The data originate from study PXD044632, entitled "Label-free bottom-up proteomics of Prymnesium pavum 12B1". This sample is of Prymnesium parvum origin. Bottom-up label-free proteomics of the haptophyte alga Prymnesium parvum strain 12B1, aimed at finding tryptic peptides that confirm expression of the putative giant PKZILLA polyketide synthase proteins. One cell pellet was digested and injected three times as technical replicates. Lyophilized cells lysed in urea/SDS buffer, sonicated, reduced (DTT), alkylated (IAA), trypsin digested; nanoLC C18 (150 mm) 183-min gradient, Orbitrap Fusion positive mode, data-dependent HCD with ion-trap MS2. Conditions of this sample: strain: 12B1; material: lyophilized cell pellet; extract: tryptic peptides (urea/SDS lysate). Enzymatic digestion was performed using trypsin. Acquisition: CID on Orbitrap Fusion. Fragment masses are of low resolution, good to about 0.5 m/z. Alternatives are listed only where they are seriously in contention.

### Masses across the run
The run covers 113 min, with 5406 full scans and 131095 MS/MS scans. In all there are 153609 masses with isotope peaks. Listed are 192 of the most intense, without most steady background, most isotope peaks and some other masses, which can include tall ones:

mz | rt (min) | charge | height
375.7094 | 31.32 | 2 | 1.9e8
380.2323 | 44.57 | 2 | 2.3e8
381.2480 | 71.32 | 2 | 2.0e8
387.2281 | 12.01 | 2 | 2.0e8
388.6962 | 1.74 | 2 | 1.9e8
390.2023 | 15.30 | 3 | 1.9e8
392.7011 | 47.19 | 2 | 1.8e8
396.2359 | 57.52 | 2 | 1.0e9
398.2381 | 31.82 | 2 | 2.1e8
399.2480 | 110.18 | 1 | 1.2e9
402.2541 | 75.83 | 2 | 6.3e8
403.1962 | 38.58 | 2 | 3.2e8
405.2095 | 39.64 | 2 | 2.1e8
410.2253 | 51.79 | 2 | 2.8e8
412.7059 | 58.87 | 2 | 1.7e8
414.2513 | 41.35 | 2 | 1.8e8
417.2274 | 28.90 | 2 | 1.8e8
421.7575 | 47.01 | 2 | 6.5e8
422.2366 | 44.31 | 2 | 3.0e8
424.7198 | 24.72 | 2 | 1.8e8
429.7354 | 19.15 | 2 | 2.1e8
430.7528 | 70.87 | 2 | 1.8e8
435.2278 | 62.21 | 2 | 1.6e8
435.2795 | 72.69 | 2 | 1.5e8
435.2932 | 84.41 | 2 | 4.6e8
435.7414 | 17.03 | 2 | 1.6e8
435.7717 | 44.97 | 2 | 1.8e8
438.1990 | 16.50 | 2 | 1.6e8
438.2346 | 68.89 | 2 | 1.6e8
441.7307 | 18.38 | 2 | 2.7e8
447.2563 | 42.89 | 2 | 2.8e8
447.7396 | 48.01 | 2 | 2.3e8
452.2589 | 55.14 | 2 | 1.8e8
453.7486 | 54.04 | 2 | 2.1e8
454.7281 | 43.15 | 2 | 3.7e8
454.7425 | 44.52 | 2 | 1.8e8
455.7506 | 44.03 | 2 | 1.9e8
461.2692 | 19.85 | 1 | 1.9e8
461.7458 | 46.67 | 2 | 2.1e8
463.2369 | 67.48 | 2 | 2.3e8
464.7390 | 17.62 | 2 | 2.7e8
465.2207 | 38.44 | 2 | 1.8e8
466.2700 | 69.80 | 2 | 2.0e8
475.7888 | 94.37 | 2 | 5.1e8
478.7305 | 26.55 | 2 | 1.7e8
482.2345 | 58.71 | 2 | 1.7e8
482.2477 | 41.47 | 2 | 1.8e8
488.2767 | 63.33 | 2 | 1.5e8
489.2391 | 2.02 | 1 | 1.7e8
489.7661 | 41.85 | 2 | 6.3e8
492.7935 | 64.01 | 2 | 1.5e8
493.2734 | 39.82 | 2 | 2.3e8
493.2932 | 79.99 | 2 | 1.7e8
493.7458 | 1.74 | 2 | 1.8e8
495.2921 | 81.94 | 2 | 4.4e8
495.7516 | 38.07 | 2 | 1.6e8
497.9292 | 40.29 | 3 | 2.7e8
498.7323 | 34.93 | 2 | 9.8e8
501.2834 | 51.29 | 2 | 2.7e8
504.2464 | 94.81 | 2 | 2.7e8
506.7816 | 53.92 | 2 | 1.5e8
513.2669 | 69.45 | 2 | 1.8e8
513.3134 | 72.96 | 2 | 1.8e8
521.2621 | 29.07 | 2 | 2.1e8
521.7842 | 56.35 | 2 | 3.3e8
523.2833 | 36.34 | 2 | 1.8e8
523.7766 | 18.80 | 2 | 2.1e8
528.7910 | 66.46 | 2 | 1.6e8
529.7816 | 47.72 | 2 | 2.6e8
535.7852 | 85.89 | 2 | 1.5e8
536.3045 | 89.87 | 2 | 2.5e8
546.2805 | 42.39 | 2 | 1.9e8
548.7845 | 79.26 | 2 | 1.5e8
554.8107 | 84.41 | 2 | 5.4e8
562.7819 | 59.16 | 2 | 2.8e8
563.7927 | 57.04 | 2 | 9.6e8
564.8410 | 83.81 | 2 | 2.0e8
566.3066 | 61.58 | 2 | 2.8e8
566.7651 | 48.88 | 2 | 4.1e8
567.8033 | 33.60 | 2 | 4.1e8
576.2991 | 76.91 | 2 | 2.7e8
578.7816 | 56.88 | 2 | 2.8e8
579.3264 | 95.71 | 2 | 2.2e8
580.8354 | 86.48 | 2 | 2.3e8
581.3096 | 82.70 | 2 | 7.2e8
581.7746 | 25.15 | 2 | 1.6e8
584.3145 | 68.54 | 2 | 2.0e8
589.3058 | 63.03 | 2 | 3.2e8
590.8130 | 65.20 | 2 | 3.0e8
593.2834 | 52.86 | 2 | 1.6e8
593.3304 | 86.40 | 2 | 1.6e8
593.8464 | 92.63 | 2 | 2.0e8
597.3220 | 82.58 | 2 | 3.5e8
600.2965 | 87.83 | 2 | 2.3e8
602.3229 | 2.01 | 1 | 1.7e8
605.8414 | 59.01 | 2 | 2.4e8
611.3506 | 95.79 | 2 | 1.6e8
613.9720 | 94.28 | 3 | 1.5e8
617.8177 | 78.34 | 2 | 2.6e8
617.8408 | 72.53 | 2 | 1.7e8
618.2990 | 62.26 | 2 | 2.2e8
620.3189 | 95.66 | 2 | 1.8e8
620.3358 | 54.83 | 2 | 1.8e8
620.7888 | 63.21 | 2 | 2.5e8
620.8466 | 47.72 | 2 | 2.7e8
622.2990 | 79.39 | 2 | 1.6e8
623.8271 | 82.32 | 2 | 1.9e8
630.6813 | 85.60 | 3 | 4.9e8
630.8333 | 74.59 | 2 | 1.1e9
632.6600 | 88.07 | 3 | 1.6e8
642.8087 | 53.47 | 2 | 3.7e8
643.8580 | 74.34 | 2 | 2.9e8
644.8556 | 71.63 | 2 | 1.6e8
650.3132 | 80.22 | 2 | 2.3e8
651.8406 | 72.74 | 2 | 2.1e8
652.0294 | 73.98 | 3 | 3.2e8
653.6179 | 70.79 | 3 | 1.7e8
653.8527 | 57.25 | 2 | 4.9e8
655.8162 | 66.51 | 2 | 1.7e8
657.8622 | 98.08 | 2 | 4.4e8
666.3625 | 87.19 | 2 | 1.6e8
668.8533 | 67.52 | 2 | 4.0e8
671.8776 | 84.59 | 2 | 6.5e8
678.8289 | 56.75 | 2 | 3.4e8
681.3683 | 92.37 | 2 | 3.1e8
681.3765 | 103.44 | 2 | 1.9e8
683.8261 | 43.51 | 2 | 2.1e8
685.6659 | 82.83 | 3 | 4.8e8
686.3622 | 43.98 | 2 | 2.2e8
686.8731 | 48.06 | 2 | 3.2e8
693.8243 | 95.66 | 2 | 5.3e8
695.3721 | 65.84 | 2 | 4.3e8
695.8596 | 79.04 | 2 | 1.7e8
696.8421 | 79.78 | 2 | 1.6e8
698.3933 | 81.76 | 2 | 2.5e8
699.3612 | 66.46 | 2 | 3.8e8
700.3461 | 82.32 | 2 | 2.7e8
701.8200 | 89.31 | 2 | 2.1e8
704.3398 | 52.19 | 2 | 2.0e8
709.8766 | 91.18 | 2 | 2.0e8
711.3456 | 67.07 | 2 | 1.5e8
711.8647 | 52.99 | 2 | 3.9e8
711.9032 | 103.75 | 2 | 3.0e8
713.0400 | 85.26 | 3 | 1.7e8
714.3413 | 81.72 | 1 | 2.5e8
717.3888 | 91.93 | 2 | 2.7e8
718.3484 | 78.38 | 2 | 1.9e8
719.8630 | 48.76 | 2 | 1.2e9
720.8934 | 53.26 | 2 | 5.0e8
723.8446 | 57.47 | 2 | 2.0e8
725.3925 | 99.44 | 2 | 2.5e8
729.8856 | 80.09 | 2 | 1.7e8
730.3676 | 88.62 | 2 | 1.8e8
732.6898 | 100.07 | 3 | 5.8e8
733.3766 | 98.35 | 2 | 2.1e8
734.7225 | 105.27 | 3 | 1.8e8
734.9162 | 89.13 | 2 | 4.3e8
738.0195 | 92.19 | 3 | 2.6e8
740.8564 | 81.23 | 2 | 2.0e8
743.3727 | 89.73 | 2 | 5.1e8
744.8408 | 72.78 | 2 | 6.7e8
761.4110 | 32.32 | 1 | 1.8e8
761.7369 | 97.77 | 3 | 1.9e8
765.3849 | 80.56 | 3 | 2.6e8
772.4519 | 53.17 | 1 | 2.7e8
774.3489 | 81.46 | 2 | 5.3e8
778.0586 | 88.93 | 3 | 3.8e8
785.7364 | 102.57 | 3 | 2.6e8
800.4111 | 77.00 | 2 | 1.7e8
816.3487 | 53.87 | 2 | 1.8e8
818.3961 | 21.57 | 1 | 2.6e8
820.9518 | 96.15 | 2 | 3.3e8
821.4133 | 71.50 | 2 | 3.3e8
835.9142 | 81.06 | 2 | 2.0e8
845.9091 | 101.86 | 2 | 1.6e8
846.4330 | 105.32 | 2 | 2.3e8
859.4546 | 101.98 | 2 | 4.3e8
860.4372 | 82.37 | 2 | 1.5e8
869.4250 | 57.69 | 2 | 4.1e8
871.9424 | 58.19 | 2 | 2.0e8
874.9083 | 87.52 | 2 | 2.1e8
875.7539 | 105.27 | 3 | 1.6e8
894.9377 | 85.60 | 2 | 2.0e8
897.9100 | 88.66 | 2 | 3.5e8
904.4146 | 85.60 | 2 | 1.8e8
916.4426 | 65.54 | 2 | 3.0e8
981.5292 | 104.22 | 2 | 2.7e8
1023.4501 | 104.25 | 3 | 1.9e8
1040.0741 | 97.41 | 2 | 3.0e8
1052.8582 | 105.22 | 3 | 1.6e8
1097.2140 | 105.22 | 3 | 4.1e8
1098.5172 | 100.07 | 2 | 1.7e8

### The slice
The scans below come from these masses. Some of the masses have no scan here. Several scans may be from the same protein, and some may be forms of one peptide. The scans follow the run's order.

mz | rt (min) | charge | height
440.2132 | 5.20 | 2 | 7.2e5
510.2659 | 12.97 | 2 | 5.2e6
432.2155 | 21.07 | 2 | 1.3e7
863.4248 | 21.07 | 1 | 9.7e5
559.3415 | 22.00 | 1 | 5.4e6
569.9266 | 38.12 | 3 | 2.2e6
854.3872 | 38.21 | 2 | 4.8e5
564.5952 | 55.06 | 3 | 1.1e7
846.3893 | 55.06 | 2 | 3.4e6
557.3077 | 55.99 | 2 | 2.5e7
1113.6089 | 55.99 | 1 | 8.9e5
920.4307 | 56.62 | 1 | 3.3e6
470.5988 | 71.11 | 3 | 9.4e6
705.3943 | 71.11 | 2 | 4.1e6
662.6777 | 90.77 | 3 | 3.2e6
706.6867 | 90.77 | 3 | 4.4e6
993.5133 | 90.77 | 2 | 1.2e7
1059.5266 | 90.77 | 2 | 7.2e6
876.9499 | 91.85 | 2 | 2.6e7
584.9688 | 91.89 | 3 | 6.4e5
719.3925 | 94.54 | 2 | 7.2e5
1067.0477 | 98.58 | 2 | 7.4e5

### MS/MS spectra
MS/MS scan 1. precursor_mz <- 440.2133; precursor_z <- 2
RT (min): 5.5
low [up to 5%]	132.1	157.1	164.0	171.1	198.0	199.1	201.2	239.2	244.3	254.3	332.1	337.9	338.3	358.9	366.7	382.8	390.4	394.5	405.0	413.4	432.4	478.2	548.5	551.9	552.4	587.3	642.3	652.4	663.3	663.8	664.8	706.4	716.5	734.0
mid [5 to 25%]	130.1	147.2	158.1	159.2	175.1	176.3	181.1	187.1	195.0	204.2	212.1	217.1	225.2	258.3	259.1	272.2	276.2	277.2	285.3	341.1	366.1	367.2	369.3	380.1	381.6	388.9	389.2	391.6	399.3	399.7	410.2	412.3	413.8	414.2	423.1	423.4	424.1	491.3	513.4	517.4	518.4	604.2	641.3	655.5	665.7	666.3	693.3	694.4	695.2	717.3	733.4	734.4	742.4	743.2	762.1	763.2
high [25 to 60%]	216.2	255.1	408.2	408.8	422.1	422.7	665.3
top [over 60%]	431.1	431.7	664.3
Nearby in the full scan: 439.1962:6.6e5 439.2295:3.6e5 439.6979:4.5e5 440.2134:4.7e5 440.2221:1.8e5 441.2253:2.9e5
Matches:
* SQM[Oxidation]QLEK (95%)
Protein: Mitochondrial-processing peptidase subunit beta (AB1Y20_022992, A0AB34JEX8)
Ion assignments: 431.1 -> p-18^2, 664.3 -> y5, 216.2 -> b2, 733.4 -> b6, 276.2 -> y2, 147.2 -> y1, 517.4 -> y4, 389.2 -> y3, 604.2 -> b5, 130.1 -> y1-17, 491.3 -> b4, 518.4 -> y4 M+1, 587.3 -> b5-17, 390.4 -> y3 M+1, 199.1 -> b2-17

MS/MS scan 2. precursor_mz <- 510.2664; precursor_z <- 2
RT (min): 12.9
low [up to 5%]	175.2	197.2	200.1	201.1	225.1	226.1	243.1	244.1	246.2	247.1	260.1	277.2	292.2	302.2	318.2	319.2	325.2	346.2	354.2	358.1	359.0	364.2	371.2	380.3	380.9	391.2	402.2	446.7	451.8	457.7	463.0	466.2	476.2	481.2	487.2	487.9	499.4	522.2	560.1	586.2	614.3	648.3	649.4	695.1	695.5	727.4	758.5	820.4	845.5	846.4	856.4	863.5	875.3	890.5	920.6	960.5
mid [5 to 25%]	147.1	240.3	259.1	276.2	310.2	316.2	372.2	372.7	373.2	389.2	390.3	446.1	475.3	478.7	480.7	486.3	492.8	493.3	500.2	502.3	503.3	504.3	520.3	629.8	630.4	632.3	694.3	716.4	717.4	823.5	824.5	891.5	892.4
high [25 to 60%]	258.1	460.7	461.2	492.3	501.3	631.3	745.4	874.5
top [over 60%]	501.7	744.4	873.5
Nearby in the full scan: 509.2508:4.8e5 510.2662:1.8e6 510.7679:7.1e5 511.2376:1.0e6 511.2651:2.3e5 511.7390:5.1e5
Compared with scan 1, this peptide measures about 140.11 Da heavier. Recurring here: that scan's y1, y2 and y3. Moved by the same mass: scan 1's b4 to 631.3 (b5 here), b5 to 744.4 (b6 here), b6 to 873.5 (b7 here).
Matches:
* RSQMQLEK (99%)
Protein: Mitochondrial-processing peptidase subunit beta (AB1Y20_022992, A0AB34JEX8)
Ion assignments: 873.5 -> b7, 501.7 -> p-18^2, 744.4 -> b6, 874.5 -> b7 M+1, 631.3 -> b5, 258.1 -> y2-18, 745.4 -> b6 M+1, 503.3 -> b4, 276.2 -> y2, 389.2 -> y3, 632.3 -> b5 M+1, 716.4 -> a6, 372.2 -> b3, 147.1 -> y1, 504.3 -> b4 M+1, 475.3 -> a4, 630.4 -> y5-18, 486.3 -> b4-17, 390.3 -> y3 M+1, 863.5 -> y7, 354.2 -> b3-18, 727.4 -> b6-17, 856.4 -> b7-17, 614.3 -> b5-17, 648.3 -> y5, 499.4 -> y4-18, 226.1 -> b2-18, 758.5 -> y6-18

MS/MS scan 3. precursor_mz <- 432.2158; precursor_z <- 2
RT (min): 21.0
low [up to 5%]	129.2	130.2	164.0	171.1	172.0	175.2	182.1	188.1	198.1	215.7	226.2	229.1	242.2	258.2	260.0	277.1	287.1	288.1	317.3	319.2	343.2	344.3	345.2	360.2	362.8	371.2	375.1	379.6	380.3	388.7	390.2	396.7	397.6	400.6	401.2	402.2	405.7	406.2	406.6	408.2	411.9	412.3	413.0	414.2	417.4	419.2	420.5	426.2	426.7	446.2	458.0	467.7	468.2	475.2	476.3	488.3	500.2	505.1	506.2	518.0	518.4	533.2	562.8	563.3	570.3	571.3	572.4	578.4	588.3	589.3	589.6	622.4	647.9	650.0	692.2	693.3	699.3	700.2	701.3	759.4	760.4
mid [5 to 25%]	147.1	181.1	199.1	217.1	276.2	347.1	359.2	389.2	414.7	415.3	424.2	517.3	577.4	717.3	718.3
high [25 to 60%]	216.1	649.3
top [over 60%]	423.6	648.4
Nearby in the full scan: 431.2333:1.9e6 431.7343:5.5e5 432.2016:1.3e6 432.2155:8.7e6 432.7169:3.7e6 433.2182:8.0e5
Against scan 1, this peptide measures about 16.00 Da lighter. The peaks in common include that scan's b2, y1, y2, y3 and y4. Shifted by that mass: scan 1's b4 to 475.2, b5 to 588.3, b6 to 717.3, y5 to 648.4.
Matches:
* SQMQLEK (99%)
Protein: Mitochondrial-processing peptidase subunit beta (AB1Y20_022992, A0AB34JEX8)
Ion assignments: 648.4 -> y5, 423.6 -> p-18^2, 216.1 -> b2, 649.3 -> y5 M+1, 424.2 -> p-17^2, 517.3 -> y4, 389.2 -> y3, 147.1 -> y1, 717.3 -> b6, 199.1 -> b2-17, 347.1 -> b3, 276.2 -> y2, 588.3 -> b5, 198.1 -> b2-18, 258.2 -> y2-18, 388.7 -> y6^2, 475.2 -> b4, 390.2 -> y3 M+1, 699.3 -> b6-18, 759.4 -> y6-17, 589.3 -> b5 M+1, 129.2 -> y1-18, 760.4 -> y6-17 M+1, 476.3 -> b4 M+1

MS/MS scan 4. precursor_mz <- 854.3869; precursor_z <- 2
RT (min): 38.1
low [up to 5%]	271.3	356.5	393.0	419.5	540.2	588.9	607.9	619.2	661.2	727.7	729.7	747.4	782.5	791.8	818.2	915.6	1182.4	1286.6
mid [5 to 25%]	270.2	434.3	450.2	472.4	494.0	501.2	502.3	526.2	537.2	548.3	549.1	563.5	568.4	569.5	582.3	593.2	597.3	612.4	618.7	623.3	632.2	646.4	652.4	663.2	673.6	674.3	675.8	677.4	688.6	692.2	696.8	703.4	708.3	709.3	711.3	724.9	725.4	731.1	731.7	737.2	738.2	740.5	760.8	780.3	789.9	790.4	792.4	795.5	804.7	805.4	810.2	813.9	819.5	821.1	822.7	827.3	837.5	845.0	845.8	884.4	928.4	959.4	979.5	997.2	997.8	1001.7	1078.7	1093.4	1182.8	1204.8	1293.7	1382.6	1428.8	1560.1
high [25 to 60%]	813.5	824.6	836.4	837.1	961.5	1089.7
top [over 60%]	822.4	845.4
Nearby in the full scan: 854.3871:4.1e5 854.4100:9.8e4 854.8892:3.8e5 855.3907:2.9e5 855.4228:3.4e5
Matches:
* EVENM[Oxidation]GAHLNAYTSR (99%)
Protein: Mitochondrial-processing peptidase subunit beta (AB1Y20_022992, A0AB34JEX8)
Ion assignments: 845.4 -> p-18^2, 961.5 -> y8, 824.6 -> y7, 1089.7 -> y10, 597.3 -> y5, 711.3 -> y6, 789.9 -> y14^2, 979.5 -> b9-18, 526.2 -> y4, 740.5 -> y13^2, 675.8 -> y12^2, 618.7 -> y11^2, 884.4 -> b8, 619.2 -> b5, 747.4 -> b7, 1182.4 -> b11

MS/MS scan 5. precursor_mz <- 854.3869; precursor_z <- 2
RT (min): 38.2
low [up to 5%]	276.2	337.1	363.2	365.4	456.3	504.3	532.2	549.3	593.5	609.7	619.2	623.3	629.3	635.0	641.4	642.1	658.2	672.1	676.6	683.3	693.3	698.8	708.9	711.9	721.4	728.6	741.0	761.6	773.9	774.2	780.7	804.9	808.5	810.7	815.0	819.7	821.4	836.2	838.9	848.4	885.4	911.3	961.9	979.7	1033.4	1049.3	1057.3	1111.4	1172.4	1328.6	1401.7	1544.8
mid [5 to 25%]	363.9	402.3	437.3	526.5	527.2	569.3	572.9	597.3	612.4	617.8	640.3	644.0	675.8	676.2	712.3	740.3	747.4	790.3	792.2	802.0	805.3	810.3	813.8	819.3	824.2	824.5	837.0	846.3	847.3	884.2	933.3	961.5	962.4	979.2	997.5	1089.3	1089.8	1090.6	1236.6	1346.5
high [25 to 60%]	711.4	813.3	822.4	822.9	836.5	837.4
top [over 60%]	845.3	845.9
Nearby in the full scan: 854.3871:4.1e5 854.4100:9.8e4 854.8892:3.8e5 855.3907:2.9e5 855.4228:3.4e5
The same precursor as scan 4 and at about the same time. The peaks in common include scan 4's y5, y6, y7, y8, y10, y12^2, y13^2 and y14^2.
Matches:
* EVENM[Oxidation]GAHLNAYTSR (99%)
Protein: Mitochondrial-processing peptidase subunit beta (AB1Y20_022992, A0AB34JEX8)
Ion assignments: 845.3 -> p-18^2, 711.4 -> y6, 961.5 -> y8, 824.5 -> y7, 790.3 -> y14^2, 675.8 -> y12^2, 597.3 -> y5, 526.5 -> y4, 1089.3 -> y10, 740.3 -> y13^2, 676.2 -> b6, 997.5 -> b9, 884.2 -> b8, 1236.6 -> y11, 747.4 -> b7, 619.2 -> b5, 885.4 -> b8 M+1, 658.2 -> b6-18, 1111.4 -> b10, 1328.6 -> b12-17, 363.2 -> y3, 693.3 -> y6-18

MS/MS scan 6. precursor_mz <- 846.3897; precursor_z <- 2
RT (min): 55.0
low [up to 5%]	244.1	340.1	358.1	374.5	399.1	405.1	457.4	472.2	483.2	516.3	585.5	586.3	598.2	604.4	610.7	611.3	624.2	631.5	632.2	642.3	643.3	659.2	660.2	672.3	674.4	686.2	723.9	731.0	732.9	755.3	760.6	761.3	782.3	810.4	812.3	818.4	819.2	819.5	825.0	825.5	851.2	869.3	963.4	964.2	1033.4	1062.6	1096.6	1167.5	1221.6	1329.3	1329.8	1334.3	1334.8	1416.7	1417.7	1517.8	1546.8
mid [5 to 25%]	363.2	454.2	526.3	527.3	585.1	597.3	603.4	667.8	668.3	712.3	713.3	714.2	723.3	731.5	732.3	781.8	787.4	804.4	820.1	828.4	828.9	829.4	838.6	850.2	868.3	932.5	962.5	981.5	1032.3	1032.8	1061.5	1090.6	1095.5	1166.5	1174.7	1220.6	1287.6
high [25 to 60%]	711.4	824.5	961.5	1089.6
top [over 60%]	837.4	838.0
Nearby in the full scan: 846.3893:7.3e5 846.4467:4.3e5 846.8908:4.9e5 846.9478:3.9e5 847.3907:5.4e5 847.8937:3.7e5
Compared with scan 4, the neutral mass is about 15.99 Da lighter. The peaks in common include scan 4's y4, y5, y6, y7, y8 and y10. Moved by the same mass, divided by the ion's charge: that scan's b5 to 603.4, b7 to 731.5, b8 to 868.3, b11 to 1166.5, y12^2 to 667.8.
Matches:
* EVENMGAHLNAYTSR (99%)
Protein: Mitochondrial-processing peptidase subunit beta (AB1Y20_022992, A0AB34JEX8)
Ion assignments: 837.4 -> p-18^2, 1089.6 -> y10, 961.5 -> y8, 711.4 -> y6, 824.5 -> y7, 962.5 -> y8 M+1, 1090.6 -> y10 M+1, 667.8 -> y12^2, 526.3 -> y4, 981.5 -> b9, 597.3 -> y5, 732.3 -> y13^2, 603.4 -> b5, 868.3 -> b8, 454.2 -> b4-18, 363.2 -> y3, 731.5 -> b7, 1166.5 -> b11, 714.2 -> b7-17, 712.3 -> y6 M+1, 1095.5 -> b10, 1220.6 -> y11, 1517.8 -> b14, 643.3 -> b6-17, 358.1 -> b3, 1096.6 -> b10 M+1, 1167.5 -> b11 M+1, 869.3 -> b8 M+1, 642.3 -> b6-18, 598.2 -> y5 M+1, 472.2 -> b4, 1221.6 -> y11 M+1, 604.4 -> b5 M+1, 632.2 -> a6, 340.1 -> b3-18

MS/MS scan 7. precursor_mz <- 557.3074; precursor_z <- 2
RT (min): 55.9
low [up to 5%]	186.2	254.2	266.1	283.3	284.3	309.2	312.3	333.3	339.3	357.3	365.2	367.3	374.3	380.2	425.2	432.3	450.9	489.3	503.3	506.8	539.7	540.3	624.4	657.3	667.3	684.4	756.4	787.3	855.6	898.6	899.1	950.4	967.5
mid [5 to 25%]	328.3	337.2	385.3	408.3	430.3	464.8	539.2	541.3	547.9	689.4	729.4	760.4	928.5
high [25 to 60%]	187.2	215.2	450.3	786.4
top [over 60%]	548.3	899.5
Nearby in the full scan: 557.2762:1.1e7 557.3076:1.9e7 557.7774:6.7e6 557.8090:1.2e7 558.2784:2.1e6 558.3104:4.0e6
Matches:
* TILGPEENIK (99%)
Protein: Mitochondrial-processing peptidase subunit beta (AB1Y20_022992, A0AB34JEX8)
Ion assignments: 548.3 -> p-18^2, 899.5 -> y8, 450.3 -> y8^2, 786.4 -> y7, 187.2 -> a2, 215.2 -> b2, 729.4 -> y6, 328.3 -> b3, 385.3 -> b4, 365.2 -> y6^2, 967.5 -> b9, 950.4 -> b9-17, 367.3 -> b4-18, 787.3 -> y7 M+1, 374.3 -> y3

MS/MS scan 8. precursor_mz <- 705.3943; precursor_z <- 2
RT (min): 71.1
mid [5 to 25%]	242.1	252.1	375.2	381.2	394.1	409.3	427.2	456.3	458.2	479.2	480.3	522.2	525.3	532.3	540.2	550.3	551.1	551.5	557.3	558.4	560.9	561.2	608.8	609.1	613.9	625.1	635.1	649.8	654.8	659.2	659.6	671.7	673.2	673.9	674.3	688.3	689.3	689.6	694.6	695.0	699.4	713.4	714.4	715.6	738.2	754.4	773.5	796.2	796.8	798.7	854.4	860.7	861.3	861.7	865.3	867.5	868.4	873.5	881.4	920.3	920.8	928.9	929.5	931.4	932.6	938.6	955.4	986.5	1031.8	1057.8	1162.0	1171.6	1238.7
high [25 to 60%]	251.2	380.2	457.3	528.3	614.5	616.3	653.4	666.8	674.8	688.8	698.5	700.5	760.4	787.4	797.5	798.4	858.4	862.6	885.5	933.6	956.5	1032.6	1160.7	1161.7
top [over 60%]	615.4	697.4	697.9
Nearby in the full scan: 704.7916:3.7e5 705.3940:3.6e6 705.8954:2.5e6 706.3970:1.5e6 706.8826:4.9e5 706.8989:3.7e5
Matches:
* LHEVAFVGTPLAR (90%)
Protein: Mitochondrial-processing peptidase subunit beta (AB1Y20_022992, A0AB34JEX8)
Ion assignments: 697.4 -> b6, 614.5 -> y6, 251.2 -> b2, 380.2 -> b3, 456.3 -> y4, 713.4 -> y7, 479.2 -> b4, 550.3 -> b5, 931.4 -> y9, 860.7 -> y8, 557.3 -> y5, 532.3 -> b5-18

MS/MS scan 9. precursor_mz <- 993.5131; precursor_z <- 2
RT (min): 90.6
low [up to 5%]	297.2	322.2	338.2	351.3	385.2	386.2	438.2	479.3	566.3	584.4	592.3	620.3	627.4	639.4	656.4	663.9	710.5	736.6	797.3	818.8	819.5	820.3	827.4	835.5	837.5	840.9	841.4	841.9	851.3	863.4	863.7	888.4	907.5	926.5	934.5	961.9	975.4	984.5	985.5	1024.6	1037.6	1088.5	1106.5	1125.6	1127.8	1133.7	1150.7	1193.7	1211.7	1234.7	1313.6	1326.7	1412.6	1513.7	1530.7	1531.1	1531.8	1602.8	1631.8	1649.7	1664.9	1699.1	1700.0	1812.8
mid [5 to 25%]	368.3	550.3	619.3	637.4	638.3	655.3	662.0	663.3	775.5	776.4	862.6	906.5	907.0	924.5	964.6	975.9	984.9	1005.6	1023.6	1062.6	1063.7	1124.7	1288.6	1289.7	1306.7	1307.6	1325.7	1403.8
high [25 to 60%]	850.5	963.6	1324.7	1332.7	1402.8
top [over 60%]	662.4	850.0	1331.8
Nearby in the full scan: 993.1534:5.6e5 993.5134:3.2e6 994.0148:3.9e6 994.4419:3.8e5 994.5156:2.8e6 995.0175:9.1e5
Matches:
* SSLPAQAPTAVTSLPNEFR (99%)
Protein: Mitochondrial-processing peptidase subunit beta (AB1Y20_022992, A0AB34JEX8)
Ion assignments: 1331.8 -> y12, 662.4 -> y5, 850.0 -> y16^2, 1332.7 -> y12 M+1, 1402.8 -> y13, 963.6 -> y8, 1324.7 -> b14, 1306.7 -> b14-18, 663.3 -> y5 M+1, 637.4 -> b7-18, 655.3 -> b7, 1062.6 -> y9, 775.5 -> y6, 862.6 -> y7, 906.5 -> b10-18 or y17^2, 1325.7 -> b14 M+1, 1307.6 -> b14-18 M+1, 964.6 -> y8 M+1, 1023.6 -> b11, 924.5 -> b10, 1063.7 -> y9 M+1, 1124.7 -> b12, 368.3 -> b4-17, 776.4 -> y6 M+1, 1005.6 -> b11-18, 1024.6 -> b11 M+1, 1211.7 -> b13, 566.3 -> b6-18, 656.4 -> b7 M+1, 1193.7 -> b13-18, 584.4 -> b6, 322.2 -> y2, 1700.0 -> y16 M+1, 1234.7 -> y11, 1699.1 -> y16, 1106.5 -> b12-18, 1125.6 -> b12 M+1, 1133.7 -> y10, 835.5 -> b9-18, 627.4 -> a7, 1664.9 -> b17

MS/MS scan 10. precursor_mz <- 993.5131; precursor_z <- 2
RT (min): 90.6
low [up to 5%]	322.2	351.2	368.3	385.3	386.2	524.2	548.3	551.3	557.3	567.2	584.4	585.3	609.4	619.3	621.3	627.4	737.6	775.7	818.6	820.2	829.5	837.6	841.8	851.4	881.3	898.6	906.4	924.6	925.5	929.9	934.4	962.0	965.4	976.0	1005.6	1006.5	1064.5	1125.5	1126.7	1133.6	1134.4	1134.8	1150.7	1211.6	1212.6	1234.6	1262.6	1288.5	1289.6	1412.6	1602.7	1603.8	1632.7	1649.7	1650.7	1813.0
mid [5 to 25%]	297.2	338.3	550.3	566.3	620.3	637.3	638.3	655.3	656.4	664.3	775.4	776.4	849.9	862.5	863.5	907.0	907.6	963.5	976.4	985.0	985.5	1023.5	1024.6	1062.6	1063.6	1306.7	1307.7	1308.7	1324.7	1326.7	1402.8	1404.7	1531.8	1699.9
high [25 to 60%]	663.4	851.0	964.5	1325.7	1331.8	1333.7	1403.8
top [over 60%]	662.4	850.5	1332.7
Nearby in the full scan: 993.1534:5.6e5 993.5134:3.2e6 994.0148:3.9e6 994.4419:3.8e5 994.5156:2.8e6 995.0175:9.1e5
Same precursor as scan 9 and at about the same time. Shared peaks include scan 9's y7, y8, y9, y10, y11, y12, y13 and y16^2.
Matches:
* SSLPAQAPTAVTSLPNEFR (99%)
Protein: Mitochondrial-processing peptidase subunit beta (AB1Y20_022992, A0AB34JEX8)
Ion assignments: 662.4 -> y5, 1331.8 -> y12, 1403.8 -> b15-18, 1307.7 -> b14-17, 963.5 -> y8, 907.0 -> y17^2, 637.3 -> b7-18, 1402.8 -> y13, 655.3 -> b7, 862.5 -> y7, 1062.6 -> y9, 849.9 -> y16^2, 1324.7 -> b14, 985.5 -> p-17^2, 1308.7 -> b14-17 M+1, 907.6 -> b10-17, 566.3 -> b6-18, 1023.5 -> b11, 1306.7 -> b14-18, 775.4 -> y6, 924.6 -> b10, 1005.6 -> b11-18, 1211.6 -> b13, 627.4 -> a7, 584.4 -> b6, 1133.6 -> y10, 925.5 -> b10 M+1, 385.3 -> b4, 1134.4 -> y10 M+1, 322.2 -> y2, 548.3 -> y4-17, 1234.6 -> y11

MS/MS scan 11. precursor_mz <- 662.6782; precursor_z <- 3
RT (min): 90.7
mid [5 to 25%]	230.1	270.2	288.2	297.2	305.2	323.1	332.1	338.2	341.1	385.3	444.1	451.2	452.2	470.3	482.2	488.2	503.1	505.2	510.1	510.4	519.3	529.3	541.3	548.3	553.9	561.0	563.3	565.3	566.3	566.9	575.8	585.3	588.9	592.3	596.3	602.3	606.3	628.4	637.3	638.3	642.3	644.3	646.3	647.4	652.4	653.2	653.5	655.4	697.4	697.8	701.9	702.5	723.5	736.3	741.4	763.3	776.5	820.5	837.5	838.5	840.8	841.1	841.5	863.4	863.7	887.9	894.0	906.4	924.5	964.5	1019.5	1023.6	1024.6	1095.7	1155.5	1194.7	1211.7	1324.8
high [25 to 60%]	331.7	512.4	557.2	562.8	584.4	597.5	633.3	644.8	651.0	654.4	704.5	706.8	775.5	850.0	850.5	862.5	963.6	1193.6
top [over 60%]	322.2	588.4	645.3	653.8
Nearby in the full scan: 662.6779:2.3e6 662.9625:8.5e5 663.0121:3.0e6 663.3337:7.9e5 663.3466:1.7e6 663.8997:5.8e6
Same neutral mass as scan 9, in a different charge state and at about the same time. Recurring here: scan 9's b11, b13, b14, y2, y6, y7, y8 and y16^2.
Matches:
* SSLPAQAPTAVTSLPNEFR (99%)
Protein: Mitochondrial-processing peptidase subunit beta (AB1Y20_022992, A0AB34JEX8)
Ion assignments: 322.2 -> y2, 653.8 -> b14-18^2, 645.3 -> y5-17, 597.5 -> b13-18^2, 584.4 -> b6, 862.5 -> y7, 1193.6 -> b13-18, 512.4 -> b11^2, 850.0 -> y16^2, 775.5 -> y6, 963.6 -> y8, 562.8 -> b12^2, 331.7 -> y5^2, 548.3 -> y4-17, 270.2 -> b3-18, 701.9 -> y13^2, 1023.6 -> b11, 606.3 -> b13^2, 924.5 -> b10, 288.2 -> b3, 553.9 -> b12-18^2, 863.4 -> y7 M+1, 565.3 -> y4, 1324.8 -> b14, 776.5 -> y6 M+1, 1211.7 -> b13, 1194.7 -> b13-18 M+1, 451.2 -> y3, 585.3 -> b6 M+1, 646.3 -> y5-17 M+1, 385.3 -> b4, 841.1 -> y16-18^2, 305.2 -> y2-17, 964.5 -> y8 M+1, 1024.6 -> b11 M+1

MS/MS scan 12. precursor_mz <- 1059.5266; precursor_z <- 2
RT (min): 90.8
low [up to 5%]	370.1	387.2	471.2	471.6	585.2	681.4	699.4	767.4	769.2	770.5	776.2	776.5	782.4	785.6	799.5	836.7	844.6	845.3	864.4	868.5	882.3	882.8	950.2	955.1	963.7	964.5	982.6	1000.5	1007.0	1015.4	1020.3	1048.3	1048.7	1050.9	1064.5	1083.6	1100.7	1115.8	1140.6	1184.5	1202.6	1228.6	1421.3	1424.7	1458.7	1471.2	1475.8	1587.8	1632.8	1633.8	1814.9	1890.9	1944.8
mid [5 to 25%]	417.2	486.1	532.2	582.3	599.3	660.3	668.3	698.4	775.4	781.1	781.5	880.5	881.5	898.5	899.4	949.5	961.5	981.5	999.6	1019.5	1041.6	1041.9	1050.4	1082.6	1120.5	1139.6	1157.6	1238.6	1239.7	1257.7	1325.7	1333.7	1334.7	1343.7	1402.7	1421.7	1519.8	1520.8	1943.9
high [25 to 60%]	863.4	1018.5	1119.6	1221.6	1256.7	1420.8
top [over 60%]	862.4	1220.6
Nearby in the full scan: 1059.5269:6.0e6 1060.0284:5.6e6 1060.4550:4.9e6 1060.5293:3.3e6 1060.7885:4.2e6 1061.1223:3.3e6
Matches:
* VQEEIVSLTTGVSDQDLER (99%)
Protein: Mitochondrial-processing peptidase subunit beta (AB1Y20_022992, A0AB34JEX8)
Ion assignments: 862.4 -> y7, 1220.6 -> y11, 1018.5 -> y9, 1420.8 -> y13, 1119.6 -> y10, 1256.7 -> b12, 863.4 -> y7 M+1, 1221.6 -> y11 M+1, 1238.6 -> b12-18, 898.5 -> b8, 1519.8 -> y14, 1333.7 -> y12, 961.5 -> y8, 1019.5 -> y9 M+1, 775.4 -> y6, 1120.5 -> y10 M+1, 880.5 -> b8-18, 532.2 -> y4, 599.3 -> b5, 1257.7 -> b12 M+1, 698.4 -> b6, 1520.8 -> y14 M+1, 981.5 -> b9-18, 999.6 -> b9, 1082.6 -> b10-18, 1139.6 -> b11-18, 1334.7 -> y12 M+1, 660.3 -> y5, 1402.7 -> y13-18, 1943.9 -> b18, 582.3 -> b5-17, 1343.7 -> b13, 1325.7 -> b13-18, 1157.6 -> b11, 486.1 -> b4, 417.2 -> y3, 899.4 -> b8 M+1, 1100.7 -> b10, 767.4 -> b7-18, 1890.9 -> y17, 1632.8 -> y15, 1633.8 -> y15 M+1, 1202.6 -> y11-18, 699.4 -> b6 M+1, 1944.8 -> b18 M+1, 681.4 -> b6-17, 1814.9 -> b17, 1458.7 -> b14

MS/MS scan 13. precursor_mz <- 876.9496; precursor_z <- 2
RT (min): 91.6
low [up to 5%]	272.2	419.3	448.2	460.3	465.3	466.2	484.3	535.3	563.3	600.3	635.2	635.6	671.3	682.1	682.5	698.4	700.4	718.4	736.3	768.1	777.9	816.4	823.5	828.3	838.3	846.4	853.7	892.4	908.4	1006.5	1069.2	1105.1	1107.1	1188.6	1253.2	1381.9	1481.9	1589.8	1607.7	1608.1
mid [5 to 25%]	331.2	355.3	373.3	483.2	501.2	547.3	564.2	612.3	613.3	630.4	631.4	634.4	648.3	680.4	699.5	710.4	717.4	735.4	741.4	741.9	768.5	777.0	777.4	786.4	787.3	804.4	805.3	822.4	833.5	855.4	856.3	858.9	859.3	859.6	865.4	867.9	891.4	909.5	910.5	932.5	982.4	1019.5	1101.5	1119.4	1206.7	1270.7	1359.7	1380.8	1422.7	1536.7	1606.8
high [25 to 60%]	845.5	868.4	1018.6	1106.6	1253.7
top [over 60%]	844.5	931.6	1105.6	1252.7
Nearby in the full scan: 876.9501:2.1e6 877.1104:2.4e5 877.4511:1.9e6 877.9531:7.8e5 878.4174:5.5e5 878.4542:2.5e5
Matches:
* SLATQFSSSPLSSELAK (99%)
Protein: Mitochondrial-processing peptidase subunit beta (AB1Y20_022992, A0AB34JEX8)
Ion assignments: 844.5 -> y8, 1105.6 -> y11, 1252.7 -> y12, 931.6 -> y9, 1018.6 -> y10, 1106.6 -> y11 M+1, 845.5 -> y8 M+1, 867.9 -> p-18^2, 630.4 -> b6-18, 634.4 -> y6, 932.5 -> y9 M+1, 547.3 -> y5, 648.3 -> b6, 891.4 -> b9-18, 804.4 -> b8-18, 741.4 -> y14^2, 1019.5 -> y10 M+1, 717.4 -> b7-18, 1606.8 -> b16, 822.4 -> b8, 909.5 -> b9, 1380.8 -> y13, 735.4 -> b7, 777.0 -> y15^2, 483.2 -> b5-18, 501.2 -> b5, 833.5 -> y16^2, 805.3 -> b8-18 M+1, 1101.5 -> b11-18, 1206.7 -> b12, 331.2 -> y3, 373.3 -> b4, 910.5 -> b9 M+1, 355.3 -> b4-18, 1422.7 -> b14, 1006.5 -> b10, 1188.6 -> b12-18, 460.3 -> y4, 1607.7 -> b16 M+1, 1381.9 -> y13 M+1, 823.5 -> b8 M+1, 1589.8 -> b16-17, 272.2 -> b3, 736.3 -> b7 M+1

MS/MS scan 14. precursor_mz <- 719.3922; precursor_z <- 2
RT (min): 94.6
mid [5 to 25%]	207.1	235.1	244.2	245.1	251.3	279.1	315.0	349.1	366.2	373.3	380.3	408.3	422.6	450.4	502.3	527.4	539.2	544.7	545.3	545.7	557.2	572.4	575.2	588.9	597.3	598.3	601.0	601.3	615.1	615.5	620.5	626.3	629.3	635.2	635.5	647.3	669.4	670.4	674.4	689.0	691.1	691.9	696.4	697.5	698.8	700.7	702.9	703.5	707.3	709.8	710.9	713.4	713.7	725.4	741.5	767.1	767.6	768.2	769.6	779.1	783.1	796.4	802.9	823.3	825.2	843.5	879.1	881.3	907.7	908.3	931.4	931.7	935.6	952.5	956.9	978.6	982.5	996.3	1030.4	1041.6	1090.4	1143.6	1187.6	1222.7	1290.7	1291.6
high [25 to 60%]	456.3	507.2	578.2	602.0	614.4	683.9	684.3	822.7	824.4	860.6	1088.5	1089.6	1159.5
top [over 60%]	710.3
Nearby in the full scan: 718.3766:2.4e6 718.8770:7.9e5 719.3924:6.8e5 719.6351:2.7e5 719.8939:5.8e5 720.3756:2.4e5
Against scan 8, this peptide measures about 28.00 Da heavier. Shared peaks include that scan's y4, y6, y7 and y8. Shifted by that mass: that scan's b2 to 279.1, b3 to 408.3, b4 to 507.2, b5 to 578.2, b6 to 725.4.
Matches:
* [Formyl]-LHEVAFVGTPLAR (85%)
Protein: Mitochondrial-processing peptidase subunit beta (AB1Y20_022992, A0AB34JEX8)
Ion assignments: 710.3 -> p-18^2, 614.4 -> y6, 507.2 -> b4, 860.6 -> y8, 578.2 -> b5, 824.4 -> b7, 1159.5 -> y11, 456.3 -> y4, 725.4 -> b6, 408.3 -> b3, 982.5 -> b9, 713.4 -> y7, 696.4 -> y7-17, 843.5 -> y8-17, 380.3 -> a3, 825.2 -> b7 M+1, 279.1 -> b2, 539.2 -> y5-18, 707.3 -> b6-18, 796.4 -> a7

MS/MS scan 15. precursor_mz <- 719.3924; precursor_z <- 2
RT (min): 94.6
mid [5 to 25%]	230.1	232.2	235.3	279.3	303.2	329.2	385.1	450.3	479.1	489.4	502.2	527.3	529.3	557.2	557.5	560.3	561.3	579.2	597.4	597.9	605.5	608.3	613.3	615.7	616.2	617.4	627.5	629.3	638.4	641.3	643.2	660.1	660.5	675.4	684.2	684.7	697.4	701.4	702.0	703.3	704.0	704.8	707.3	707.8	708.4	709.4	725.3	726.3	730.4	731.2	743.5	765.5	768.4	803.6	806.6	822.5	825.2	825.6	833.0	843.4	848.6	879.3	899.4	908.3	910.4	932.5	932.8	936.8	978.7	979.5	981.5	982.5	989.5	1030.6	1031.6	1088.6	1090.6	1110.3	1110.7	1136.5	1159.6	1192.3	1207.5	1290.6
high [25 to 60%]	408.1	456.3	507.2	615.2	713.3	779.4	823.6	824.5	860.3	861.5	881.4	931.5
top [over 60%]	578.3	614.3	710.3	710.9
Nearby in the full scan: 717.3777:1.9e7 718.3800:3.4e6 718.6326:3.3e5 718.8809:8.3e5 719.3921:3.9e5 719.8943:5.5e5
Same precursor as scan 14 and at about the same time. The peaks in common include scan 14's b5, b6, b7, y4, y6, y7, y8 and y11.
Matches:
* [Formyl]-LHEVAFVGTPLAR (85%)
Protein: Mitochondrial-processing peptidase subunit beta (AB1Y20_022992, A0AB34JEX8)
Ion assignments: 614.3 -> y6, 578.3 -> b5, 710.3 -> p-18^2, 456.3 -> y4, 824.5 -> b7, 931.5 -> y9, 860.3 -> y8, 507.2 -> b4, 408.1 -> b3, 713.3 -> y7, 861.5 -> y8 M+1, 615.2 -> y6 M+1, 881.4 -> b8, 1030.6 -> y10, 932.5 -> y9 M+1, 579.2 -> b5 M+1, 1159.6 -> y11, 707.3 -> b6-18, 725.3 -> b6, 1031.6 -> y10 M+1, 697.4 -> a6, 560.3 -> b5-18, 557.2 -> y5, 843.4 -> y8-17, 597.4 -> y6-17

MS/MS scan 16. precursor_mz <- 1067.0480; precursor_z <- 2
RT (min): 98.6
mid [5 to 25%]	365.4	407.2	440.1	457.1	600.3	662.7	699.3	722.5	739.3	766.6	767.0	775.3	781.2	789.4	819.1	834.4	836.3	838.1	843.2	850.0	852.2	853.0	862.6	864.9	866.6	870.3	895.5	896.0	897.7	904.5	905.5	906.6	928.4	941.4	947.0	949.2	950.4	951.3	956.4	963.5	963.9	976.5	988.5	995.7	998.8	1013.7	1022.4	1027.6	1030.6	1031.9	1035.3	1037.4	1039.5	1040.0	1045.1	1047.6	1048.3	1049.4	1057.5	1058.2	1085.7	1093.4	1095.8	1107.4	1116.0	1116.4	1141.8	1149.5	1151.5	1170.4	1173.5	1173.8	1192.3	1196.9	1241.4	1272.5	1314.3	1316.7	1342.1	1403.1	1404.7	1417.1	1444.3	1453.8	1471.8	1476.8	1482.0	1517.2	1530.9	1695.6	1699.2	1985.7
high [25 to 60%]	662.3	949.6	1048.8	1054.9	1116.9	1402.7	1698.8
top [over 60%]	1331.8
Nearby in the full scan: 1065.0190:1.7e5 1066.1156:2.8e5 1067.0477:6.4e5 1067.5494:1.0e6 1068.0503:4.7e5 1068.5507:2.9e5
Against scan 11, this peptide measures about 147.07 Da heavier. The peaks in common include scan 11's y6, y8 and y16^2. Moved by the same mass: scan 11's b14 to 1471.8 (b15 here).
Matches:
* FSSLPAQAPTAVTSLPNEFR (99%)
Protein: Mitochondrial-processing peptidase subunit beta (AB1Y20_022992, A0AB34JEX8)
Ion assignments: 1331.8 -> y12, 662.3 -> y5, 1402.7 -> y13, 1698.8 -> y16, 1471.8 -> b15, 963.5 -> y8, 850.0 -> y16^2, 1058.2 -> p-18^2, 1530.9 -> y14, 906.6 -> y17^2, 1453.8 -> b15-18, 775.3 -> y6, 407.2 -> a4

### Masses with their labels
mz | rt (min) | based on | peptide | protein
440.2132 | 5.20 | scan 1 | SQM[Oxidation]QLEK | Mitochondrial-processing peptidase subunit beta (A0AB34JEX8)
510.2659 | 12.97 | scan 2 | RSQMQLEK | Mitochondrial-processing peptidase subunit beta (A0AB34JEX8)
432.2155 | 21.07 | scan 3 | SQMQLEK | Mitochondrial-processing peptidase subunit beta (A0AB34JEX8)
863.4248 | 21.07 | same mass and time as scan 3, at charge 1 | SQMQLEK | Mitochondrial-processing peptidase subunit beta (A0AB34JEX8)
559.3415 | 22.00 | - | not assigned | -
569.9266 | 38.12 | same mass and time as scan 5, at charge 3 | EVENM[Oxidation]GAHLNAYTSR | Mitochondrial-processing peptidase subunit beta (A0AB34JEX8)
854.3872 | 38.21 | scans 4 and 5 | EVENM[Oxidation]GAHLNAYTSR | Mitochondrial-processing peptidase subunit beta (A0AB34JEX8)
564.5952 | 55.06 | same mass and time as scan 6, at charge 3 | EVENMGAHLNAYTSR | Mitochondrial-processing peptidase subunit beta (A0AB34JEX8)
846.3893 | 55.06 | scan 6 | EVENMGAHLNAYTSR | Mitochondrial-processing peptidase subunit beta (A0AB34JEX8)
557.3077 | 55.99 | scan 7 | TILGPEENIK | Mitochondrial-processing peptidase subunit beta (A0AB34JEX8)
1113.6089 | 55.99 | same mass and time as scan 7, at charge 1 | TILGPEENIK | Mitochondrial-processing peptidase subunit beta (A0AB34JEX8)
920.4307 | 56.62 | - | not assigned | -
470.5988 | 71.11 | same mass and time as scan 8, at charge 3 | LHEVAFVGTPLAR | Mitochondrial-processing peptidase subunit beta (A0AB34JEX8)
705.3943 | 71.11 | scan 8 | LHEVAFVGTPLAR | Mitochondrial-processing peptidase subunit beta (A0AB34JEX8)
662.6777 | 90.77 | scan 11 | SSLPAQAPTAVTSLPNEFR | Mitochondrial-processing peptidase subunit beta (A0AB34JEX8)
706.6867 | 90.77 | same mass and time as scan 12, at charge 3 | VQEEIVSLTTGVSDQDLER | Mitochondrial-processing peptidase subunit beta (A0AB34JEX8)
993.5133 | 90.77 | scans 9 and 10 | SSLPAQAPTAVTSLPNEFR | Mitochondrial-processing peptidase subunit beta (A0AB34JEX8)
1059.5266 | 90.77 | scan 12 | VQEEIVSLTTGVSDQDLER | Mitochondrial-processing peptidase subunit beta (A0AB34JEX8)
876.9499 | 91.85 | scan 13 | SLATQFSSSPLSSELAK | Mitochondrial-processing peptidase subunit beta (A0AB34JEX8)
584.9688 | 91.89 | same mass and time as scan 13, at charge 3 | SLATQFSSSPLSSELAK | Mitochondrial-processing peptidase subunit beta (A0AB34JEX8)
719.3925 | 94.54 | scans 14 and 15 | [Formyl]-LHEVAFVGTPLAR | Mitochondrial-processing peptidase subunit beta (A0AB34JEX8)
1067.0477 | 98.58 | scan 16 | FSSLPAQAPTAVTSLPNEFR | Mitochondrial-processing peptidase subunit beta (A0AB34JEX8)

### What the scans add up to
- Scans 1, 2, 3, 4, 5, 6, 7, 8, 9, 10, 11, 12, 13, 14, 15 and 16: 9 peptides of Mitochondrial-processing peptidase subunit beta (AB1Y20_022992, A0AB34JEX8). These scans cover residues 17-36, 82-104, 165-187, 296-312 and 353-371 of its 462 residues.